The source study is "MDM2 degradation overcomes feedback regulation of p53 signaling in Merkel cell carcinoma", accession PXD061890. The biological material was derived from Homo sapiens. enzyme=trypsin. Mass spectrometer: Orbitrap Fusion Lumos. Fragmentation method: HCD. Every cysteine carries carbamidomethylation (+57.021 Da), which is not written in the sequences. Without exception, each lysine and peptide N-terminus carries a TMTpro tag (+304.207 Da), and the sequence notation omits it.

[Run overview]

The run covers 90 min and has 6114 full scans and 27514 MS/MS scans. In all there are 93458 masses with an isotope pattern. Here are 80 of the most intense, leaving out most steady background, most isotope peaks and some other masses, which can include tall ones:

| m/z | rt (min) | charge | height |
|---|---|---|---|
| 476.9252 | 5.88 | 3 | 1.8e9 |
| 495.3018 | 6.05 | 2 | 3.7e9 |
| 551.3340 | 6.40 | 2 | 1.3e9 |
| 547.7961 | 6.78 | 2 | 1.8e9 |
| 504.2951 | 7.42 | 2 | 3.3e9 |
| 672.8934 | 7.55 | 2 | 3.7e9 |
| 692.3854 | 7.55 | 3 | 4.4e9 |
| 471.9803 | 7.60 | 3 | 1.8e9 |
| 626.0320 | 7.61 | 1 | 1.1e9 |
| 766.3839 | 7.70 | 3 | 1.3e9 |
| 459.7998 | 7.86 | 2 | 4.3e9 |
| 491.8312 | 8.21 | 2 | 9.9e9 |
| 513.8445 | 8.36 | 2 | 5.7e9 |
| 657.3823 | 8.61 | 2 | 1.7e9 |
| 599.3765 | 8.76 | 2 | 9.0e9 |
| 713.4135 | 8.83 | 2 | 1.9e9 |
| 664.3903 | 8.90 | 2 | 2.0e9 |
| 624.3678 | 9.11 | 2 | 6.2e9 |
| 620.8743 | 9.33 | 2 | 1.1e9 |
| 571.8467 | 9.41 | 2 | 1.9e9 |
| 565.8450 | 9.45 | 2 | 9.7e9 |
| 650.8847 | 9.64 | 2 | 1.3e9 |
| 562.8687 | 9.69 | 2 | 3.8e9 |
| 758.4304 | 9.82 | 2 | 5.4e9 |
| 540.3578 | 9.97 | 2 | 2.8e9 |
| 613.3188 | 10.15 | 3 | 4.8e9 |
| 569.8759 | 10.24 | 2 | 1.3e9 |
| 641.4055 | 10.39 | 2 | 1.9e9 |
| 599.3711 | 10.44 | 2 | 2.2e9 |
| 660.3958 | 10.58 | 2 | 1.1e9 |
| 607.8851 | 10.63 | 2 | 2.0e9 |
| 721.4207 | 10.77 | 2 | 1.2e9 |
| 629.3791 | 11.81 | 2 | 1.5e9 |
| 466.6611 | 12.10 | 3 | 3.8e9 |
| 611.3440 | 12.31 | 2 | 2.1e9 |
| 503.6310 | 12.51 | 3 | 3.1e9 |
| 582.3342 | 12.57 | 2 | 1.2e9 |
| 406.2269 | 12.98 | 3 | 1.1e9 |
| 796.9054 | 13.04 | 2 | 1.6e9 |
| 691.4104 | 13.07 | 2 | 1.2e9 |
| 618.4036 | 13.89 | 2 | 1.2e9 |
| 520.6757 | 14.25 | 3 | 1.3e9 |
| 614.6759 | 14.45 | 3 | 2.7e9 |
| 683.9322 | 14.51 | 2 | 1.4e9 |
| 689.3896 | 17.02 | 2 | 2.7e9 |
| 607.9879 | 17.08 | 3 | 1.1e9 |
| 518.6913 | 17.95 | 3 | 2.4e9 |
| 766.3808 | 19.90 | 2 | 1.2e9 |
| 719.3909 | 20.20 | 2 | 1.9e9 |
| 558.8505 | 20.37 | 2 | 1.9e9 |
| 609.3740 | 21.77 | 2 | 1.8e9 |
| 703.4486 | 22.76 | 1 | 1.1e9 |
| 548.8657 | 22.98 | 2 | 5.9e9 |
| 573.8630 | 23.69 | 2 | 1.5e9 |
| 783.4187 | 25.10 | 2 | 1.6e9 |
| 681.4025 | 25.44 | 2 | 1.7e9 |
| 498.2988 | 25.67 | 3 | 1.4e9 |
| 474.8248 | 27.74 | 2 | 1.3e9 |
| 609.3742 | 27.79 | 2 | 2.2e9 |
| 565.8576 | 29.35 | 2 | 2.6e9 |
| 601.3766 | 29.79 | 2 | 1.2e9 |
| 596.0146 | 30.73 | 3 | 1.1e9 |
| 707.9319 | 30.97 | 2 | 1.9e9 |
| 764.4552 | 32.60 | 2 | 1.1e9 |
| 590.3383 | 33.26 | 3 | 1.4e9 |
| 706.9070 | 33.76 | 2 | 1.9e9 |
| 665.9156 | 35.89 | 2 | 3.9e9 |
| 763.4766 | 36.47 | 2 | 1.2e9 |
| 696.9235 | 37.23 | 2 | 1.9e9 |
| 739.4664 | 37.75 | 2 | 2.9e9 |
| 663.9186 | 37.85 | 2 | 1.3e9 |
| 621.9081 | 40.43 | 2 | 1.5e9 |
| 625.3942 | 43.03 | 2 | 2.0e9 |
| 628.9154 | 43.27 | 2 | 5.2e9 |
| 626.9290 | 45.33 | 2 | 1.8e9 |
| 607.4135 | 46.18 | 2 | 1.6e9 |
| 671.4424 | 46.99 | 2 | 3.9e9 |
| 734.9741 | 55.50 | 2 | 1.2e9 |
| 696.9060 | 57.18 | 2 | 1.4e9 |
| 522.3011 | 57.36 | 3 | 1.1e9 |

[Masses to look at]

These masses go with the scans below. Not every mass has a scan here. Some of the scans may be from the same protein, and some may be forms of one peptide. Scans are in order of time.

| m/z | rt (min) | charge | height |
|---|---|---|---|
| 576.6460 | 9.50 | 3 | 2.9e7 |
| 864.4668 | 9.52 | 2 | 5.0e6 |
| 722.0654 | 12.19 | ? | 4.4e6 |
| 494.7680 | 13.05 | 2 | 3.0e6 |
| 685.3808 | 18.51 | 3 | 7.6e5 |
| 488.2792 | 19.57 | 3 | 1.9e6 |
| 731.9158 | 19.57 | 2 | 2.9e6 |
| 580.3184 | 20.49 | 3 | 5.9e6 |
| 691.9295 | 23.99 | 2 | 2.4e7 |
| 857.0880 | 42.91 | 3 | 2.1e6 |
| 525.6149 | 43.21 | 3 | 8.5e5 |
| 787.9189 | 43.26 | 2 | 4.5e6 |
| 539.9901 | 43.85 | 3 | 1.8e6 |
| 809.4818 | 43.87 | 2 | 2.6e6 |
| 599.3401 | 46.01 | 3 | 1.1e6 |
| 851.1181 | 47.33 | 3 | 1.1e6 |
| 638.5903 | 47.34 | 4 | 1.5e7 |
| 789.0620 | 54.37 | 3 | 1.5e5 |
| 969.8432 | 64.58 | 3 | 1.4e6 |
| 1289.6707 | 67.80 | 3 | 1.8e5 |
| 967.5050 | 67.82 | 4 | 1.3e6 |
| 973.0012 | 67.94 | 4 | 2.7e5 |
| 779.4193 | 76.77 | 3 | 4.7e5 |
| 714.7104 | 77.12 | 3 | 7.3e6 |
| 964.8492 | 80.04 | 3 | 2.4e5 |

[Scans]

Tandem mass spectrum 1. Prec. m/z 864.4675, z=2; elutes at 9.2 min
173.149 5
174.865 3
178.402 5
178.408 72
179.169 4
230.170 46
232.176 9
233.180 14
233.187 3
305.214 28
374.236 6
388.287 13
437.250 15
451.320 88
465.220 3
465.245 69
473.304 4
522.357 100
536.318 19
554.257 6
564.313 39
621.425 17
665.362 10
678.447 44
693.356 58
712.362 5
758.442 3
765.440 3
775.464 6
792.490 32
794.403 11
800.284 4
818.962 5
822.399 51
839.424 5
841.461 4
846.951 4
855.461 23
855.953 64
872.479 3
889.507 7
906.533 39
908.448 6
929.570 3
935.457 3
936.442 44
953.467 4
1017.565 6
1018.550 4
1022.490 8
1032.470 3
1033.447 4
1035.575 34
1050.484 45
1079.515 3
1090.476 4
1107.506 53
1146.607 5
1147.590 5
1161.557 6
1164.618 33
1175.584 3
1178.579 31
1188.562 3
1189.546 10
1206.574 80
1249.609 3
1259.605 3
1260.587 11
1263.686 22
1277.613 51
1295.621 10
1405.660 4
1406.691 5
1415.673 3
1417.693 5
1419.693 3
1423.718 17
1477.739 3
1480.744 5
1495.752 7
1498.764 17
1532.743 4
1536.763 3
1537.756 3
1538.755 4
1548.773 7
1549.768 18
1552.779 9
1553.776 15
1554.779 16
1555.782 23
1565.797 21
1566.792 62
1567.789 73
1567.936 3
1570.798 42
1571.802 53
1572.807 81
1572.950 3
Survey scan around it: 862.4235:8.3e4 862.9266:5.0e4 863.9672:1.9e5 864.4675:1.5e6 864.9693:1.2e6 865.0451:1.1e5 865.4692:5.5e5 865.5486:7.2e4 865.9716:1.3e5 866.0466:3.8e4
What it could be:
* CVEENNGVAK	very high, 99%
Protein: Neutral amino acid transporter B(0) (SLC1A5, Q15758)
Peak identities:
305.214,cleaved tag
437.250,a1
451.320,y1
465.245,b1
522.357,y2
536.318,a2
564.313,b2
621.425,y3
665.362,a3
678.447,y4
693.356,b3
775.464,y5-NH3
792.490,y5
794.403,a4
822.399,b4
855.461,precursor-H2O^2+
855.953,precursor-NH3^2+
889.507,y6-NH3
906.533,y6
908.448,a5
936.442,b5
1017.565,y7-H2O
1018.550,y7-NH3
1022.490,a6
1032.470,b6-H2O
1035.575,y7
1050.484,b6
1079.515,a7
1090.476,b7-NH3
1107.506,b7
1146.607,y8-H2O
1147.590,y8-NH3
1164.618,y8
1178.579,a8
1188.562,b8-H2O
1189.546,b8-NH3
1206.574,b8
1249.609,a9
1259.605,b9-H2O
1260.587,b9-NH3
1263.686,y9
1277.613,b9

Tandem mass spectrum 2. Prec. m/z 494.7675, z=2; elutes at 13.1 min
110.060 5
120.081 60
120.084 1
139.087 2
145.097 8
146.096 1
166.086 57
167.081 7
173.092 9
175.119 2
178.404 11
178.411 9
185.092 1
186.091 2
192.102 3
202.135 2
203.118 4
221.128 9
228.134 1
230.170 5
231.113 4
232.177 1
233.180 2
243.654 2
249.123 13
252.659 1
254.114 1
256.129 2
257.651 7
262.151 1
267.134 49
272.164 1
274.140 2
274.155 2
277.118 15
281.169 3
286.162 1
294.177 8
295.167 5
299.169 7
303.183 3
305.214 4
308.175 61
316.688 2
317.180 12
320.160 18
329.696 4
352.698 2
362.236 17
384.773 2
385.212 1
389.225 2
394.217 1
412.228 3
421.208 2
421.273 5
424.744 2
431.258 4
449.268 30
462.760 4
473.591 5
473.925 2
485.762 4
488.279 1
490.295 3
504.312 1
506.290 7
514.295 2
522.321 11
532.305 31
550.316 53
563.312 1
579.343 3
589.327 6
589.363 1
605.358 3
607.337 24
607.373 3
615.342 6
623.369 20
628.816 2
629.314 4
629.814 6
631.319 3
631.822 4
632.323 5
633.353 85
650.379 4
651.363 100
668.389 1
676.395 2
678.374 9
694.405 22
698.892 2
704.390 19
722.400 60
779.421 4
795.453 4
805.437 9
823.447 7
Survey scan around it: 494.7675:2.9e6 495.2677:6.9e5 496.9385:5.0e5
What it could be:
* GSTTATF	very high, 99%
Protein: Glucose-6-phosphate 1-dehydrogenase (G6PD, P11413)
Peak identities:
120.081,imm(F)
145.097,internal TA-CO
166.086,y1
173.092,internal TA
249.123,y2-H2O
256.129,internal TTA-H2O
267.134,y2
274.140,internal TTA
305.214,cleaved tag
320.160,y3-H2O
362.236,b1
421.208,y4-H2O
421.273,a2
431.258,b2-H2O
449.268,b2
485.762,precursor-H2O^2+
522.321,a3
532.305,b3-H2O
550.316,b3
623.369,a4
633.353,b4-H2O
651.363,b4
694.405,a5
704.390,b5-H2O
722.400,b5
795.453,a6
805.437,b6-H2O
823.447,b6

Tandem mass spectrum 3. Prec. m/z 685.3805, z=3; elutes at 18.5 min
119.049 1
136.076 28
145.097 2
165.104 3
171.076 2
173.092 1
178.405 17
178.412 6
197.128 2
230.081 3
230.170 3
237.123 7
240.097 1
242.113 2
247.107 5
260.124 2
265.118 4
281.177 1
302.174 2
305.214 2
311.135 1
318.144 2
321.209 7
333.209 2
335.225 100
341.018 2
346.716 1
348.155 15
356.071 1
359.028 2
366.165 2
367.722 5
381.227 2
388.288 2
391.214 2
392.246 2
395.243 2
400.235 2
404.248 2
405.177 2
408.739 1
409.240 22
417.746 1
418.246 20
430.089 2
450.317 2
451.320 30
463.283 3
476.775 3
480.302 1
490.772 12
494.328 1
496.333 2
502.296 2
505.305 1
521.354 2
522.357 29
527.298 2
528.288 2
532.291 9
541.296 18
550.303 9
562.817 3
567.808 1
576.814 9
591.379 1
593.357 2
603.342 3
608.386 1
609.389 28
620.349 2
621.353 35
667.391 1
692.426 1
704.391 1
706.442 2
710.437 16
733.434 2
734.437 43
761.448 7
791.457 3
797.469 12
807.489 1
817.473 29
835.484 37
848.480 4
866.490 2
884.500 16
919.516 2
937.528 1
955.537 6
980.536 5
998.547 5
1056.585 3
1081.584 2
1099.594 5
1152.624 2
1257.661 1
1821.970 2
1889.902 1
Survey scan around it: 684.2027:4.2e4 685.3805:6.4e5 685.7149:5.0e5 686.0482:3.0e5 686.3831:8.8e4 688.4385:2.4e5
What it could be:
* SASALTYTASSTSAK	very high, 99%
Protein: Ubiquitin carboxyl-terminal hydrolase 31 (USP31, Q70CQ4)
Peak identities:
136.076,imm(Y)
145.097,internal TA-CO
173.092,internal TA
237.123,internal TY-CO
242.113,internal TAS-H2O
247.107,internal TY-H2O
260.124,internal TAS
265.118,internal TY
305.214,cleaved tag
346.716,y4-H2O^2+
348.155,internal TYT-H2O
366.165,internal TYT
392.246,b1
451.320,y1
463.283,b2
522.357,y2
591.379,y3-H2O
593.357,a4
603.342,b4-H2O
609.389,y3
621.353,b4
692.426,y4-H2O
706.442,a5
710.437,y4
734.437,b5
797.469,y5
807.489,a6
817.473,b6-H2O
835.484,b6
866.490,y6-H2O
884.500,y6
937.528,y7-H2O
955.537,y7
980.536,b7-H2O
998.547,b7
1056.585,y8
1081.584,b8-H2O
1099.594,b8
1152.624,b9-H2O
1257.661,b10

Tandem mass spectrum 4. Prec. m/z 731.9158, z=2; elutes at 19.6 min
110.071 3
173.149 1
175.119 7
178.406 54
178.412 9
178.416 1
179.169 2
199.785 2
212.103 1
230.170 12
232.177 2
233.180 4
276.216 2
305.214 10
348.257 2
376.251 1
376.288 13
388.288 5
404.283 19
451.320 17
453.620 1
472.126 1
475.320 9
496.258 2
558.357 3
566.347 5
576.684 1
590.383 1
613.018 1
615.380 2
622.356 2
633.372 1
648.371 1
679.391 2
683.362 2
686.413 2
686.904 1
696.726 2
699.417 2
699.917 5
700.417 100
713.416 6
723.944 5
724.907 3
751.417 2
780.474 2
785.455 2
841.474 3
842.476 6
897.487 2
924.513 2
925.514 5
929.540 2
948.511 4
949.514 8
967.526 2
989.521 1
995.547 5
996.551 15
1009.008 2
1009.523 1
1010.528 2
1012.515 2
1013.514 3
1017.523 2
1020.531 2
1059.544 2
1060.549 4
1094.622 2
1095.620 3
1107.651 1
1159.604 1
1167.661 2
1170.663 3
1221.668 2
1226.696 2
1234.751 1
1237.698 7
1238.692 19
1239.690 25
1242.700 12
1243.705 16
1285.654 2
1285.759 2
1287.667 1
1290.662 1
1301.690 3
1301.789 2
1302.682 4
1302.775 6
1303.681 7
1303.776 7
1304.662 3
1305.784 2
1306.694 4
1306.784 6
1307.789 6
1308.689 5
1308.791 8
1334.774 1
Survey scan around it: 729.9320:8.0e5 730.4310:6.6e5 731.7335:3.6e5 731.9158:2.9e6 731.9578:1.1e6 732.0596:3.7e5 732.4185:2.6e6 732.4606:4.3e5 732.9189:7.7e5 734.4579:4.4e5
What it could be:
* VAM(ox)GAFDK	high, 90%
Protein: Medium-chain specific acyl-CoA dehydrogenase, mitochondrial (ACADM, P11310)
Peak identities:
305.214,cleaved tag
376.288,a1
404.283,b1
451.320,y1
475.320,b2
558.357,b3-CH4SO
566.347,y2
615.380,b4-CH4SO
622.356,b3
686.413,b5-CH4SO
699.917,precursor-CH4SO^2+
713.416,y3
841.474,y5
897.487,b6
924.513,y6-CH4SO
948.511,b7-CH4SO
995.547,y7-CH4SO
1012.515,b7
1059.544,y7

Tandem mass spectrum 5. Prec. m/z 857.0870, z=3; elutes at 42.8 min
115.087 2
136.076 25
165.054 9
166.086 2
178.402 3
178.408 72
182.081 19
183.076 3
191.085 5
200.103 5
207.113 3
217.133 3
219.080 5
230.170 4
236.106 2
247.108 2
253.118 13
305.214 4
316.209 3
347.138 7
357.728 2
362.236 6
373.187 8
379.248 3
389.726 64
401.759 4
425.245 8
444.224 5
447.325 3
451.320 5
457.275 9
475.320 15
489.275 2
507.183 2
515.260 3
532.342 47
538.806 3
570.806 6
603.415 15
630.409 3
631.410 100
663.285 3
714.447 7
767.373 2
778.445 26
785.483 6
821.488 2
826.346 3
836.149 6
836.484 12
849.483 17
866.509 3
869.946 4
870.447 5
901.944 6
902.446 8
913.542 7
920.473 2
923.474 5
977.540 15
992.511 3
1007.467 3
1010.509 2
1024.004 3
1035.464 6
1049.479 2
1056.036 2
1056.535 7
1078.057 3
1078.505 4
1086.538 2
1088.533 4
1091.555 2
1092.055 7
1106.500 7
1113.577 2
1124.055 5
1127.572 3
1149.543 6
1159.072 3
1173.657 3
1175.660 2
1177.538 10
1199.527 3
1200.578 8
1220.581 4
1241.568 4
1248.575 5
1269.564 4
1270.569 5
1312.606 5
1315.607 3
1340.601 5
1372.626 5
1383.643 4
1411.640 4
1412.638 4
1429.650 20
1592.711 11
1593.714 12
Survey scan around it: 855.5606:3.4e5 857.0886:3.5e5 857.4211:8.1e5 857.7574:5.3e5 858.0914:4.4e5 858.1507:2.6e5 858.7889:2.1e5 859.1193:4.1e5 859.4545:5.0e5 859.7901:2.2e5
What it could be: no confident match

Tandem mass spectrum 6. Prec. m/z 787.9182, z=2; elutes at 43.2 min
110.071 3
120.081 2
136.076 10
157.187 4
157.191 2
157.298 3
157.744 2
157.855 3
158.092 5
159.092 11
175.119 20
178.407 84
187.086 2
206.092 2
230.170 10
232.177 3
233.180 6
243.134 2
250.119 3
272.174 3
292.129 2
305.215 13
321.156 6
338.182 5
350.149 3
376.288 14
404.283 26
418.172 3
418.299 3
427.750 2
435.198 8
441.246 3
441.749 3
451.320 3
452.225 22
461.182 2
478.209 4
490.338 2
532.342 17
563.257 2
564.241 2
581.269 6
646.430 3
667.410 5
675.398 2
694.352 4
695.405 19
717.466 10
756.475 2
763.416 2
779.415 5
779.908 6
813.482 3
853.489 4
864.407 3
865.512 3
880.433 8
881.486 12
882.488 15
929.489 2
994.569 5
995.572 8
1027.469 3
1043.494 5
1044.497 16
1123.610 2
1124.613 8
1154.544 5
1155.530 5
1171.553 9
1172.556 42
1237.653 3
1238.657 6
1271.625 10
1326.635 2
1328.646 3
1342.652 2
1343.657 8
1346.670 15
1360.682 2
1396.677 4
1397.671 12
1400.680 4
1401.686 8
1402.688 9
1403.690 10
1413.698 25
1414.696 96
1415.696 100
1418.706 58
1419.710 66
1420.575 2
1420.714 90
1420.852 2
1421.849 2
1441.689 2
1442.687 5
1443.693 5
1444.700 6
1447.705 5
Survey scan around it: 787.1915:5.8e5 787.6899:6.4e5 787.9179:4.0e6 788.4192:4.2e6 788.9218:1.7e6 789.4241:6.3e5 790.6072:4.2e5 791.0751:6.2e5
What it could be:
* VQYWIENYR	very high, 99%
Protein: GATOR2 complex protein MIOS (MIOS, Q9NXC5)
Peak identities:
136.076,imm(Y)
158.092,y1-NH3
159.092,imm(W)
175.119,y1
305.215,cleaved tag
321.156,y2-NH3
338.182,y2
376.288,a1
404.283,b1
435.198,y3-NH3
452.225,y3
478.209,internal QYW
532.342,b2
563.257,y4-H2O
564.241,y4-NH3
581.269,y4
667.410,a3
694.352,y5
695.405,b3
853.489,a4
880.433,y6
881.486,b4
994.569,b5
1043.494,y7
1123.610,b6
1171.553,y8
1237.653,b7

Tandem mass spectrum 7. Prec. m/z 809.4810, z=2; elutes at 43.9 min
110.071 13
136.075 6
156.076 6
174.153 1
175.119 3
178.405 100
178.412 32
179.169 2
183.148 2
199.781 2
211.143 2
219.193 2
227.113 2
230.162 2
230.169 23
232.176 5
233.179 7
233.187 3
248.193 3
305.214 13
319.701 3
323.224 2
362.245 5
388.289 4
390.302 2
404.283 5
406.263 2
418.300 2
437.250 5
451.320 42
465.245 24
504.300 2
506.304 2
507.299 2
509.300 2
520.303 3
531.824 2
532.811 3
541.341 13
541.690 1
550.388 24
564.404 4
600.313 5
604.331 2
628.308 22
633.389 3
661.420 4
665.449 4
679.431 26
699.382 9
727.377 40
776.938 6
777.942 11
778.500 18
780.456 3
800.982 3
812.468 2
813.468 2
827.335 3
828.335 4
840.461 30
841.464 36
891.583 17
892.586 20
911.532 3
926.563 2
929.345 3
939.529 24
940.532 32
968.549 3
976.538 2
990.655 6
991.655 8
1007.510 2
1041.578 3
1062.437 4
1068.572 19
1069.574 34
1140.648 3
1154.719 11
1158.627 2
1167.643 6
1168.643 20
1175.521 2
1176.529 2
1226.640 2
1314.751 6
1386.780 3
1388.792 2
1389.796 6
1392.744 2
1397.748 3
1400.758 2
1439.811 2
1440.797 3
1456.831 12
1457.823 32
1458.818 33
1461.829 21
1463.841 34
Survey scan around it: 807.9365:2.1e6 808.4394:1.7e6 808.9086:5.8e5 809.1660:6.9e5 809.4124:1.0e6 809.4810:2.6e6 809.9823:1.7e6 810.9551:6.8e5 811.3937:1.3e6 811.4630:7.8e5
What it could be:
* CYVLVEVK	very high, 99%
Protein: Unconventional myosin-IXb (MYO9B, Q13459)
Peak identities:
136.075,imm(Y)
305.214,cleaved tag
437.250,a1
451.320,y1
465.245,b1
550.388,y2
600.313,a2
628.308,b2
661.420,y3-H2O
679.431,y3
699.382,a3
727.377,b3
778.500,y4
812.468,a4
840.461,b4
891.583,y5
911.532,a5
939.529,b5
990.655,y6
1068.572,b6
1167.643,b7

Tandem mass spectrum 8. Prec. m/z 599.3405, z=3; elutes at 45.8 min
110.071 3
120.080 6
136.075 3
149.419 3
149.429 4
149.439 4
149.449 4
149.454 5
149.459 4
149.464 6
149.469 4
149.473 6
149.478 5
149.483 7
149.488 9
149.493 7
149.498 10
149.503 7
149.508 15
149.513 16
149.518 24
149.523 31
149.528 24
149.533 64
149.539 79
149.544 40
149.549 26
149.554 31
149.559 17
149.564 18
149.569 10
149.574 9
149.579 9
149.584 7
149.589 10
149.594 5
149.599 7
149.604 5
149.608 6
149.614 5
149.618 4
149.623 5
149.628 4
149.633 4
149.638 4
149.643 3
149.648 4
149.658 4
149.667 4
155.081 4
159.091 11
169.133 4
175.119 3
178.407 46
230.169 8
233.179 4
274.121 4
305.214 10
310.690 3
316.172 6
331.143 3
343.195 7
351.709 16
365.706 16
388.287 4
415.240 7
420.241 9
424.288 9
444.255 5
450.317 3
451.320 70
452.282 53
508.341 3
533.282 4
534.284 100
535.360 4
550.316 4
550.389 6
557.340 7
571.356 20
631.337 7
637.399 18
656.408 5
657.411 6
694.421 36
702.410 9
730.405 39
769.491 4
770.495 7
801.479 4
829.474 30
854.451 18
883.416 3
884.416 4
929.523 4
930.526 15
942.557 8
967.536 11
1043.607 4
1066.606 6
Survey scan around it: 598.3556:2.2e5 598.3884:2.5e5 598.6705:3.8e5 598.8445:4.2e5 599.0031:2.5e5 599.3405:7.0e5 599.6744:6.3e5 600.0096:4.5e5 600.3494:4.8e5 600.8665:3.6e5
What it could be:
* DNPVVLCGWK	very high, 99%
Protein: Histone H4 transcription factor (HINFP, Q9BQA5)
Peak identities:
159.091,imm(W)
305.214,cleaved tag
310.690,y2-NH3^2+
331.143,internal LCG
420.241,b1
451.320,y1
534.284,b2
631.337,b3
637.399,y2
694.421,y3
702.410,a4
730.405,b4
801.479,a5
829.474,b5
854.451,y4
942.557,b6
967.536,y5
1066.606,y6

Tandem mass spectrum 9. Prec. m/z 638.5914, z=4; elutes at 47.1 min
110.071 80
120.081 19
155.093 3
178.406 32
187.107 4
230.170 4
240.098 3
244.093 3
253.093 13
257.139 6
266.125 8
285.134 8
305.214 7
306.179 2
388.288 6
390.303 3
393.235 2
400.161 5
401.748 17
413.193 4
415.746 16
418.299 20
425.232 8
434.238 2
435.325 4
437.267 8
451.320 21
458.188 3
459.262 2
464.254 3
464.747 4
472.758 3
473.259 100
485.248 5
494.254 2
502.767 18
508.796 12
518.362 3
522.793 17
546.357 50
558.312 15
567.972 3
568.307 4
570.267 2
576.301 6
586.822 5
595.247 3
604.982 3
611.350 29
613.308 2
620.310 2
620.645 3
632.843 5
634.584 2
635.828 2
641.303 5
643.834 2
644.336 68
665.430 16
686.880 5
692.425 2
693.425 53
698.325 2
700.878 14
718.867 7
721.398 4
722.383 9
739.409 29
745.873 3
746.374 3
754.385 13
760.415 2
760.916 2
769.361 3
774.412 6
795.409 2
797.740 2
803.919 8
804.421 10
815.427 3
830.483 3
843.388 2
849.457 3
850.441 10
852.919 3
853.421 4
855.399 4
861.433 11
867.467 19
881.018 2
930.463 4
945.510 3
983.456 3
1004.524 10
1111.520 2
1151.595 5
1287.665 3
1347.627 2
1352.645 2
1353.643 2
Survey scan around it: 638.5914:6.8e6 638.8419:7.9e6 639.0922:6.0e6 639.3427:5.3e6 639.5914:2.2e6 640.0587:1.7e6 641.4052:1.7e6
What it could be:
* LQFHDVAGDIFHQQCK	very high, 99%
Protein: Glucose-6-phosphate 1-dehydrogenase (G6PD, P11413)
Peak identities:
110.071,imm(H)
120.081,imm(F)
244.093,internal AGD
253.093,internal HD
257.139,internal FH-CO
266.125,internal HQ
285.134,internal FH
305.214,cleaved tag
306.179,y2^2+
390.303,a1
400.161,internal FHD
413.193,internal QFH
415.746,b4^2+
418.299,b1
434.238,y4^2+
451.320,y1
464.254,b5-H2O^2+
464.747,b5-NH3^2+
473.259,b5^2+
494.254,y5-NH3^2+
502.767,y5^2+
518.362,a2
522.793,b6^2+
546.357,b2
558.312,b7^2+
576.301,y6^2+
586.822,b8^2+
604.982,b13^3+
611.350,y2
620.310,y13^3+
620.645,y13^3+ isotope
632.843,y7^2+
635.828,b9-NH3^2+
644.336,b9^2+
665.430,a3
693.425,b3
700.878,b10^2+
718.867,y9^2+
721.398,y3-H2O
722.383,y3-NH3
739.409,y3
745.873,y10-NH3^2+
746.374,y10-NH3^2+ isotope
754.385,y10^2+
774.412,b11^2+
795.409,y11-NH3^2+
803.919,y11^2+
804.421,y11^2+ isotope
830.483,b4
849.457,y4-H2O
850.441,y4-NH3
852.919,y12-NH3^2+
853.421,y12-NH3^2+ isotope
861.433,y12^2+
867.467,y4
945.510,b5
1004.524,y5
1151.595,y6
1287.665,b9

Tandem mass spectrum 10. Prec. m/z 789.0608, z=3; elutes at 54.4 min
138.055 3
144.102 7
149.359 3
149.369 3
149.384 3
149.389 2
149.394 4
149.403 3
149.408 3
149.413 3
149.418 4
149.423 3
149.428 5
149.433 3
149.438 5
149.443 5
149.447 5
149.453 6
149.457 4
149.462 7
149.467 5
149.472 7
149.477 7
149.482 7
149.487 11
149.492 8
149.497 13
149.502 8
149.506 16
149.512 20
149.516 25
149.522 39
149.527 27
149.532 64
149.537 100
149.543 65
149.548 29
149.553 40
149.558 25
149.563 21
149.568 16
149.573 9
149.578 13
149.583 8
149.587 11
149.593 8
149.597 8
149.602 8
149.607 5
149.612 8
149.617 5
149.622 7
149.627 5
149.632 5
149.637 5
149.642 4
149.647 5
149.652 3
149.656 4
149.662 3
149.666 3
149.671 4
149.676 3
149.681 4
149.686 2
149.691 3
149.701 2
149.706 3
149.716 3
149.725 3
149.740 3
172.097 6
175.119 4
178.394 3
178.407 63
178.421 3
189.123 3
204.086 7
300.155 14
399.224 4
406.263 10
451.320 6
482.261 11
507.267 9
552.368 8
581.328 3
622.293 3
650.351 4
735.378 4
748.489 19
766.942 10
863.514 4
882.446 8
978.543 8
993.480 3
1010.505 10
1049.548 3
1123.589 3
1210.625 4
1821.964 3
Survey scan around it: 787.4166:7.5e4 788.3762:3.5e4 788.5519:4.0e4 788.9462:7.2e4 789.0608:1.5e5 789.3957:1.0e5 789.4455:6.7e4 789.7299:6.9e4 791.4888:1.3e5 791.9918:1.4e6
What it could be: no peptide assigned

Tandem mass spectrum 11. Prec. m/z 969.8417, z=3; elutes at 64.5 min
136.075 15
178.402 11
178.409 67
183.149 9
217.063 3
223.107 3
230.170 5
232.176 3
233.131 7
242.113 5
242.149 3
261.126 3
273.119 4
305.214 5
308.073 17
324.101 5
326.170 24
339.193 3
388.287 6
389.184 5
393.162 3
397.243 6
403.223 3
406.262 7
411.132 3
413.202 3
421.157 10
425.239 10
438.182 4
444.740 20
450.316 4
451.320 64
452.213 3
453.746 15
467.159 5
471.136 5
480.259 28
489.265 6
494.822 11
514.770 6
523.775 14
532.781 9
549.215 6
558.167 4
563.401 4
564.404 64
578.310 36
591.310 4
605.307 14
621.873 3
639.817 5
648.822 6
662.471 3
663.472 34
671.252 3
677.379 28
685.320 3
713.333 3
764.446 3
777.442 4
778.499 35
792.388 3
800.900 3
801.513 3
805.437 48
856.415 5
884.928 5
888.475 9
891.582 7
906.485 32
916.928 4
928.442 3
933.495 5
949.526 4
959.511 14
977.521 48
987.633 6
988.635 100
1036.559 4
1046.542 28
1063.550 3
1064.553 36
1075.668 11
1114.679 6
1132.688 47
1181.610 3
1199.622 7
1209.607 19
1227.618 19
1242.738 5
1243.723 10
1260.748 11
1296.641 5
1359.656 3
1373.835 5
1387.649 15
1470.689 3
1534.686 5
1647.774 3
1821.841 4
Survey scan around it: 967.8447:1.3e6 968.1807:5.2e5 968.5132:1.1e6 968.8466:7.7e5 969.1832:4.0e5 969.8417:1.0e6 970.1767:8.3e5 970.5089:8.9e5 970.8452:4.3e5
What it could be:
* TGDVQTASYCM(ox)LQGSPLDVLK	very high, 99%
Protein: GATOR2 complex protein MIOS (MIOS, Q9NXC5)
Peak identities:
136.075,imm(Y)
233.131,internal M(ox)L-CO
242.113,internal GSP
242.149,internal LQ
261.126,internal M(ox)L
273.119,internal QGS
305.214,cleaved tag
308.073,internal CM(ox)
324.101,internal YC
326.170,internal PLD
389.184,internal M(ox)LQ
406.262,b1
411.132,internal SYC
413.202,internal SPLD
421.157,internal CM(ox)L
425.239,internal PLDV
451.320,y1
471.136,internal YCM(ox)
494.822,y6^2+
549.215,internal CM(ox)LQ
558.167,internal SYCM(ox)
564.404,y2
578.310,b3
621.873,y9-H2O^2+
663.472,y3
677.379,b4
777.442,a5
778.499,y4
805.437,b5
888.475,b6-H2O
891.582,y5
906.485,b6
949.526,a7
959.511,b7-H2O
977.521,b7
988.635,y6
1036.559,a8
1046.542,b8-H2O
1064.553,b8
1075.668,y7
1114.679,y8-H2O
1132.688,y8
1199.622,a9
1209.607,b9-H2O
1227.618,b9
1242.738,y9-H2O
1243.723,y9-NH3
1260.748,y9
1359.656,a10
1373.835,y10
1387.649,b10
1470.689,b11-CH4SO
1534.686,b11
1647.774,b12

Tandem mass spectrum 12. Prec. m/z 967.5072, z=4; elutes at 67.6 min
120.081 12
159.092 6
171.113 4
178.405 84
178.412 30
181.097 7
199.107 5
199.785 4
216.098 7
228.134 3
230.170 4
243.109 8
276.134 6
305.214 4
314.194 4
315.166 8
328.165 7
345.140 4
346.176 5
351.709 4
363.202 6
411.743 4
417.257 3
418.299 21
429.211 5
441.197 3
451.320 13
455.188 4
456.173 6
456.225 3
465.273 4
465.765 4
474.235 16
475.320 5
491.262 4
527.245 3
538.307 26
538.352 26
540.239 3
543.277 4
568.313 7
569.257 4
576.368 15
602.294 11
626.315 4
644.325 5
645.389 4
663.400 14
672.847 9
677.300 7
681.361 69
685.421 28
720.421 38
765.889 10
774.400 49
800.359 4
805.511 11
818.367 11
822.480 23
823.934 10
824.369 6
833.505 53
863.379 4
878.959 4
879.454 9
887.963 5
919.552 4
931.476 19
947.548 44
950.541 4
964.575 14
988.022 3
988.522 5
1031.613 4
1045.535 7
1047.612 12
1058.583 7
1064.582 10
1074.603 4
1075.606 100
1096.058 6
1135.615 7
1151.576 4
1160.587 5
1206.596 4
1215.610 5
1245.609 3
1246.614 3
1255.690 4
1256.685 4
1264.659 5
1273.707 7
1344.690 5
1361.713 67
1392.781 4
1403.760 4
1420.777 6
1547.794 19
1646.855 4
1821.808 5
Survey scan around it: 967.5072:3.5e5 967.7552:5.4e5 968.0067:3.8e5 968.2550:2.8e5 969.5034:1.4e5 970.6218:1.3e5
What it could be:
* LGTSGLNQPTFQQTDLSQVWPEANQHFSK	very high, 99%
Protein: Isoform 2 of CCR4-NOT transcription complex subunit 1 (CNOT1, A5YKK6-2)
Peak identities:
120.081,imm(F)
159.092,imm(W)
171.113,internal GL
181.097,internal PT-H2O
199.107,internal PT
216.098,internal SQ
228.134,internal LN
243.109,internal NQ
276.134,internal FQ
305.214,cleaved tag
315.166,internal SQV
328.165,internal PTF-H2O
345.140,internal QTD
346.176,internal PTF
411.743,y4^2+
418.299,b1
451.320,y1
474.235,internal QPTF
475.320,b2
538.352,y2
540.239,internal PEANQ
568.313,y7^2+
576.368,b3
602.294,internal PTFQQ
645.389,b4-H2O
663.400,b4
672.847,y9-NH3^2+
677.300,internal PEANQH
681.361,y9^2+
685.421,y3
720.421,b5
765.889,y10-NH3^2+
774.400,y10^2+
805.511,a6
822.480,y4
823.934,y11^2+
833.505,b6
878.959,y12-H2O^2+
879.454,y12-NH3^2+
887.963,y12^2+
919.552,a7
931.476,y13^2+
947.548,b7
950.541,y5
988.022,y14^2+
988.522,y14^2+ isotope
1045.535,y15^2+
1047.612,a8
1058.583,b8-NH3
1064.582,y6
1075.606,b8
1096.058,y16^2+
1135.615,y7
1151.576,y17-NH3^2+
1215.610,y18-NH3^2+
1255.690,b10-H2O
1256.685,b10-NH3
1264.659,y8
1273.707,b10
1344.690,y9-NH3
1361.713,y9
1392.781,a11
1403.760,b11-NH3
1420.777,b11
1547.794,y10
1646.855,y11

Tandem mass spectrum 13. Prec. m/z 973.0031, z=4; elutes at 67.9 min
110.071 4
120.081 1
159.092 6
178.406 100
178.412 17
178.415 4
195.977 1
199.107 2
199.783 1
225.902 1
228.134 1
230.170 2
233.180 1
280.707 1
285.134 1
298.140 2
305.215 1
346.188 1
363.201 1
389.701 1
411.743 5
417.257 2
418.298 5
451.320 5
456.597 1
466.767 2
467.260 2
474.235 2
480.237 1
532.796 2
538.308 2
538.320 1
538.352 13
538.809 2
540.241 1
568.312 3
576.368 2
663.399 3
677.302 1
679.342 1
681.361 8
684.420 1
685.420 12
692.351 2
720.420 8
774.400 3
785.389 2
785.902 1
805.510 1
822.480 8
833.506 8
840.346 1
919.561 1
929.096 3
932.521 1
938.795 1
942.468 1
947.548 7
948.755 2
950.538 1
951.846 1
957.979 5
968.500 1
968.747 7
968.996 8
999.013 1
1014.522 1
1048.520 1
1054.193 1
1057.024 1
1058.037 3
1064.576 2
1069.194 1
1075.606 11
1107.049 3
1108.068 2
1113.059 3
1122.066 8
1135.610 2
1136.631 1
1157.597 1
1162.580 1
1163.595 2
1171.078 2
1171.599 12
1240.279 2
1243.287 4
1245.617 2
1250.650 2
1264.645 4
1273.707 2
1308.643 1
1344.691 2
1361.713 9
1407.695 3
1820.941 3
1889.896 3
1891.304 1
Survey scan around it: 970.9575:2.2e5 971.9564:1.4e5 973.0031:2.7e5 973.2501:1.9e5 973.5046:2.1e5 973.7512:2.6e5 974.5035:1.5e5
What it could be: unknown

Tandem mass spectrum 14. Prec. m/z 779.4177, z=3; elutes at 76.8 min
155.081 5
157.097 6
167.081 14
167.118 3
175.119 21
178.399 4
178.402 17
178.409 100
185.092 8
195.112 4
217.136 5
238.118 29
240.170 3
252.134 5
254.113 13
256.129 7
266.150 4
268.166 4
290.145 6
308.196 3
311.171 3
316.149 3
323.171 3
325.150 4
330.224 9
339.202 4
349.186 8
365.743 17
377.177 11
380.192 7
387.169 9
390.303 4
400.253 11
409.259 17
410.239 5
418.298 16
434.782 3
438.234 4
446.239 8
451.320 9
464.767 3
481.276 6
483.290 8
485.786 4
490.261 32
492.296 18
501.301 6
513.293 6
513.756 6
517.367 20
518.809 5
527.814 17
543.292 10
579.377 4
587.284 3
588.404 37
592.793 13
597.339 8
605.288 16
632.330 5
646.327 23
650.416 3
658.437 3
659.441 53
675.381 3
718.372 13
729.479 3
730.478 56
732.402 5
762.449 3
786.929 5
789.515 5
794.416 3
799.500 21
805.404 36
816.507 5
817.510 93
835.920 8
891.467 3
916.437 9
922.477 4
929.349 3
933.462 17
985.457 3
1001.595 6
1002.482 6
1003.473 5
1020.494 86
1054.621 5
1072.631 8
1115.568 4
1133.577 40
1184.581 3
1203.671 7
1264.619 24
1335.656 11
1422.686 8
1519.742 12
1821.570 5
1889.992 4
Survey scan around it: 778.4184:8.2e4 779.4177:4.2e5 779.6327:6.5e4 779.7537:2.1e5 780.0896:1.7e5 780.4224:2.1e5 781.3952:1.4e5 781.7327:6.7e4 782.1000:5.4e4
What it could be:
* LVAAASPSAMLSQSLDLSDR	very high, 99%
Protein: Unconventional myosin-IXb (MYO9B, Q13459)
Peak identities:
157.097,internal SP-CO
167.081,internal SP-H2O
175.119,y1
185.092,internal SP
238.118,internal ASP-H2O
256.129,internal ASP
290.145,y2
316.149,internal SLD
377.177,y3
387.169,internal PSAM
390.303,a1
418.298,b1
490.261,y4
517.367,b2
587.284,internal PSAMLS
588.404,b3
605.288,y5
659.441,b4
718.372,y6
730.478,b5
789.515,a6
799.500,b6-H2O
805.404,y7
817.510,b6
916.437,y8-NH3
933.462,y8
1001.595,b8
1002.482,y9-H2O
1003.473,y9-NH3
1020.494,y9
1054.621,b9-H2O
1072.631,b9
1115.568,y10-H2O
1133.577,y10
1203.671,b10
1264.619,y11
1335.656,y12
1422.686,y13
1519.742,y14

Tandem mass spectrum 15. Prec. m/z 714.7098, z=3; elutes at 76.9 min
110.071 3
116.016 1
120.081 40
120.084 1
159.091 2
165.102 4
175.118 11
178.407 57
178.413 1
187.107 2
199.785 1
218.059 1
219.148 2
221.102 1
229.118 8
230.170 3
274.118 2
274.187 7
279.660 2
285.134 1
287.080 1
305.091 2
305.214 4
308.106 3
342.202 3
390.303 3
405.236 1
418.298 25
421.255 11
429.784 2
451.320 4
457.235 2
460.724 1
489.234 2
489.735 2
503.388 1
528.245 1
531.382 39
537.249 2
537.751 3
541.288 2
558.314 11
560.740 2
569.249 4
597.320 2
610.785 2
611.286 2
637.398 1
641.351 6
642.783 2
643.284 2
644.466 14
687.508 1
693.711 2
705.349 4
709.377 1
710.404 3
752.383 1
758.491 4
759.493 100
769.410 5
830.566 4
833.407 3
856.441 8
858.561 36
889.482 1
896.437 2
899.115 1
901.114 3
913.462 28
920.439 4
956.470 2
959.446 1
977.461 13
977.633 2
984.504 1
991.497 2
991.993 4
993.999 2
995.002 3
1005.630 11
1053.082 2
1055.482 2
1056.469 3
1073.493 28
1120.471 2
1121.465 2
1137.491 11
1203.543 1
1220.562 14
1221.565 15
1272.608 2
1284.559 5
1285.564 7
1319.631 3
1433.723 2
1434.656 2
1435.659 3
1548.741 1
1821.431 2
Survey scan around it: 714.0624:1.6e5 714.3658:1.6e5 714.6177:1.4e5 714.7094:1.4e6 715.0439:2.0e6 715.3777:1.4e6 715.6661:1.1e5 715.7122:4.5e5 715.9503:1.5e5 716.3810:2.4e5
What it could be:
* LILDVFCGSQM(ox)HFVR	very high, 99%
Protein: Glucose-6-phosphate 1-dehydrogenase (G6PD, P11413)
Peak identities:
110.071,imm(H)
120.081,imm(F)
175.118,y1
218.059,internal CG
229.118,internal LD
274.187,y2
279.660,y4^2+
285.134,internal HF
287.080,internal CGS-H2O
305.091,internal CGS
305.214,cleaved tag
308.106,internal FC
342.202,internal ILD
390.303,a1
418.298,b1
421.255,y3
457.235,y8-CH4SO^2+
460.724,y7^2+
489.234,y8^2+
489.735,y8^2+ isotope
503.388,a2
531.382,b2
537.249,y9-CH4SO^2+
537.751,y9-CH4SO^2+ isotope
541.288,y4-NH3
558.314,y4
560.740,y9-NH3^2+
569.249,y9^2+
610.785,y10-CH4SO^2+
611.286,y10-CH4SO^2+ isotope
641.351,y5-CH4SO
642.783,y10^2+
643.284,y10^2+ isotope
644.466,b3
705.349,y5
759.493,b4
769.410,y6-CH4SO
830.566,a5
833.407,y6
856.441,y7-CH4SO
858.561,b5
913.462,y8-CH4SO
920.439,y7
959.446,y8-H2O
977.461,y8
977.633,a6
984.504,b14^2+
1005.630,b6
1073.493,y9-CH4SO
1120.471,y9-NH3
1121.465,y9-NH3 isotope
1137.491,y9
1220.562,y10-CH4SO
1221.565,y10-CH4SO isotope
1284.559,y10
1285.564,y10 isotope
1319.631,y11-CH4SO
1434.656,y12-CH4SO
1435.659,y12-CH4SO isotope

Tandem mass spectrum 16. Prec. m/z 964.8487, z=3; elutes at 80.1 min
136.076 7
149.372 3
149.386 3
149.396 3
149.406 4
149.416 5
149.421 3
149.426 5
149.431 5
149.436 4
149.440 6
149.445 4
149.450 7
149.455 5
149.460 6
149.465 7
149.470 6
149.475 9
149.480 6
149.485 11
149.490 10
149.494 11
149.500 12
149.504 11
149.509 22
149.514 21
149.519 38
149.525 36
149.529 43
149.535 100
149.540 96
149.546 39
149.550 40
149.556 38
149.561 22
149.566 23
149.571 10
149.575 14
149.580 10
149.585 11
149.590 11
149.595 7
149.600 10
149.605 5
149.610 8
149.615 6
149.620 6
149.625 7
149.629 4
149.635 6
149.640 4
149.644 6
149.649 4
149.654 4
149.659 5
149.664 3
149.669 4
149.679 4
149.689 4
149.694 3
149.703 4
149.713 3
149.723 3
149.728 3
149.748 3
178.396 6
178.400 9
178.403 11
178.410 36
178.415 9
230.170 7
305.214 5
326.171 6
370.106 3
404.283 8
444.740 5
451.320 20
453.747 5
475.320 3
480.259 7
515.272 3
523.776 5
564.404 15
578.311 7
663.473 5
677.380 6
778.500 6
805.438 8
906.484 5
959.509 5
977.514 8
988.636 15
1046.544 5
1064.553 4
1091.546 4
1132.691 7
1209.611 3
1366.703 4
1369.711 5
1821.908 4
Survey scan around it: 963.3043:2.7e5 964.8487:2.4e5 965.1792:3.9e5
What it could be:
* TGDVQTASYCMLQGSPLDVLK picked at isotope +1	high, 90%
Protein: GATOR2 complex protein MIOS (MIOS, Q9NXC5)
Peak identities:
136.076,imm(Y)
305.214,cleaved tag
451.320,y1
564.404,y2
578.311,b3
663.473,y3
677.380,b4
778.500,y4
805.438,b5
906.484,b6
959.509,b7-H2O
977.514,b7
988.636,y6
1046.544,b8-H2O
1064.553,b8
1132.691,y8
1209.611,b9-H2O

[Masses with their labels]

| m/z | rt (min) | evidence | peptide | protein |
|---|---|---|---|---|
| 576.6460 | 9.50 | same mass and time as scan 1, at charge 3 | CVEENNGVAK | SLC1A5 |
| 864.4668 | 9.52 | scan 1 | CVEENNGVAK | SLC1A5 |
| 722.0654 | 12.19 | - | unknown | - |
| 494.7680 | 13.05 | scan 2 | GSTTATF | G6PD |
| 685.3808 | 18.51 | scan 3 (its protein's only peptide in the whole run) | SASALTYTASSTSAK | USP31 (rests on one peptide) |
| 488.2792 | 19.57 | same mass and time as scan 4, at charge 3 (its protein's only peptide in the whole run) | VAM(ox)GAFDK | ACADM (rests on one peptide) |
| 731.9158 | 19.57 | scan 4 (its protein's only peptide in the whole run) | VAM(ox)GAFDK | ACADM (rests on one peptide) |
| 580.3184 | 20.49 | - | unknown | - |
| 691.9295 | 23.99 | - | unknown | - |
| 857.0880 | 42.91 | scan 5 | unknown | - |
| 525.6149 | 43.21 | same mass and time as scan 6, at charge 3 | VQYWIENYR | MIOS |
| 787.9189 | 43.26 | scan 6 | VQYWIENYR | MIOS |
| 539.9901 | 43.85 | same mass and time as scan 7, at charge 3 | CYVLVEVK | MYO9B |
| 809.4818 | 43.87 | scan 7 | CYVLVEVK | MYO9B |
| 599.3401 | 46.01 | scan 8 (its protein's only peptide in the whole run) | DNPVVLCGWK | HINFP (rests on one peptide) |
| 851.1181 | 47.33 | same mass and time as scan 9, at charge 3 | LQFHDVAGDIFHQQCK | G6PD |
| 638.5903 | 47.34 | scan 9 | LQFHDVAGDIFHQQCK | G6PD |
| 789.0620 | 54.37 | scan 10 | unknown | - |
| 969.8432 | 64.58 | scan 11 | TGDVQTASYCM(ox)LQGSPLDVLK | MIOS |
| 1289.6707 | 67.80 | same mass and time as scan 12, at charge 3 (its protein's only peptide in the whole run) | LGTSGLNQPTFQQTDLSQVWPEANQHFSK | CNOT1 (rests on one peptide) |
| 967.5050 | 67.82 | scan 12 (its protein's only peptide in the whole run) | LGTSGLNQPTFQQTDLSQVWPEANQHFSK | CNOT1 (rests on one peptide) |
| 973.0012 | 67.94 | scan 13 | unknown | - |
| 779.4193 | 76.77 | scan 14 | LVAAASPSAMLSQSLDLSDR | MYO9B |
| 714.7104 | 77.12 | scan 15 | LILDVFCGSQM(ox)HFVR | G6PD |
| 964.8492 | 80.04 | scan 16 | TGDVQTASYCMLQGSPLDVLK picked at isotope +1 | MIOS |

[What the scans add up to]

- Scans 2, 9 and 15: 3 peptides of Glucose-6-phosphate 1-dehydrogenase (G6PD, P11413). These scans cover residues 331-337, 371-386 and 440-454 of its 515 residues.
- Scans 6, 11 and 16: 2 peptides of GATOR2 complex protein MIOS (MIOS, Q9NXC5). These scans cover residues 669-689 and 693-701 of its 875 residues.
- Scans 7 and 14: 2 peptides of Unconventional myosin-IXb (MYO9B, Q13459). These scans cover residues 62-69 and 1318-1337 of its 2157 residues.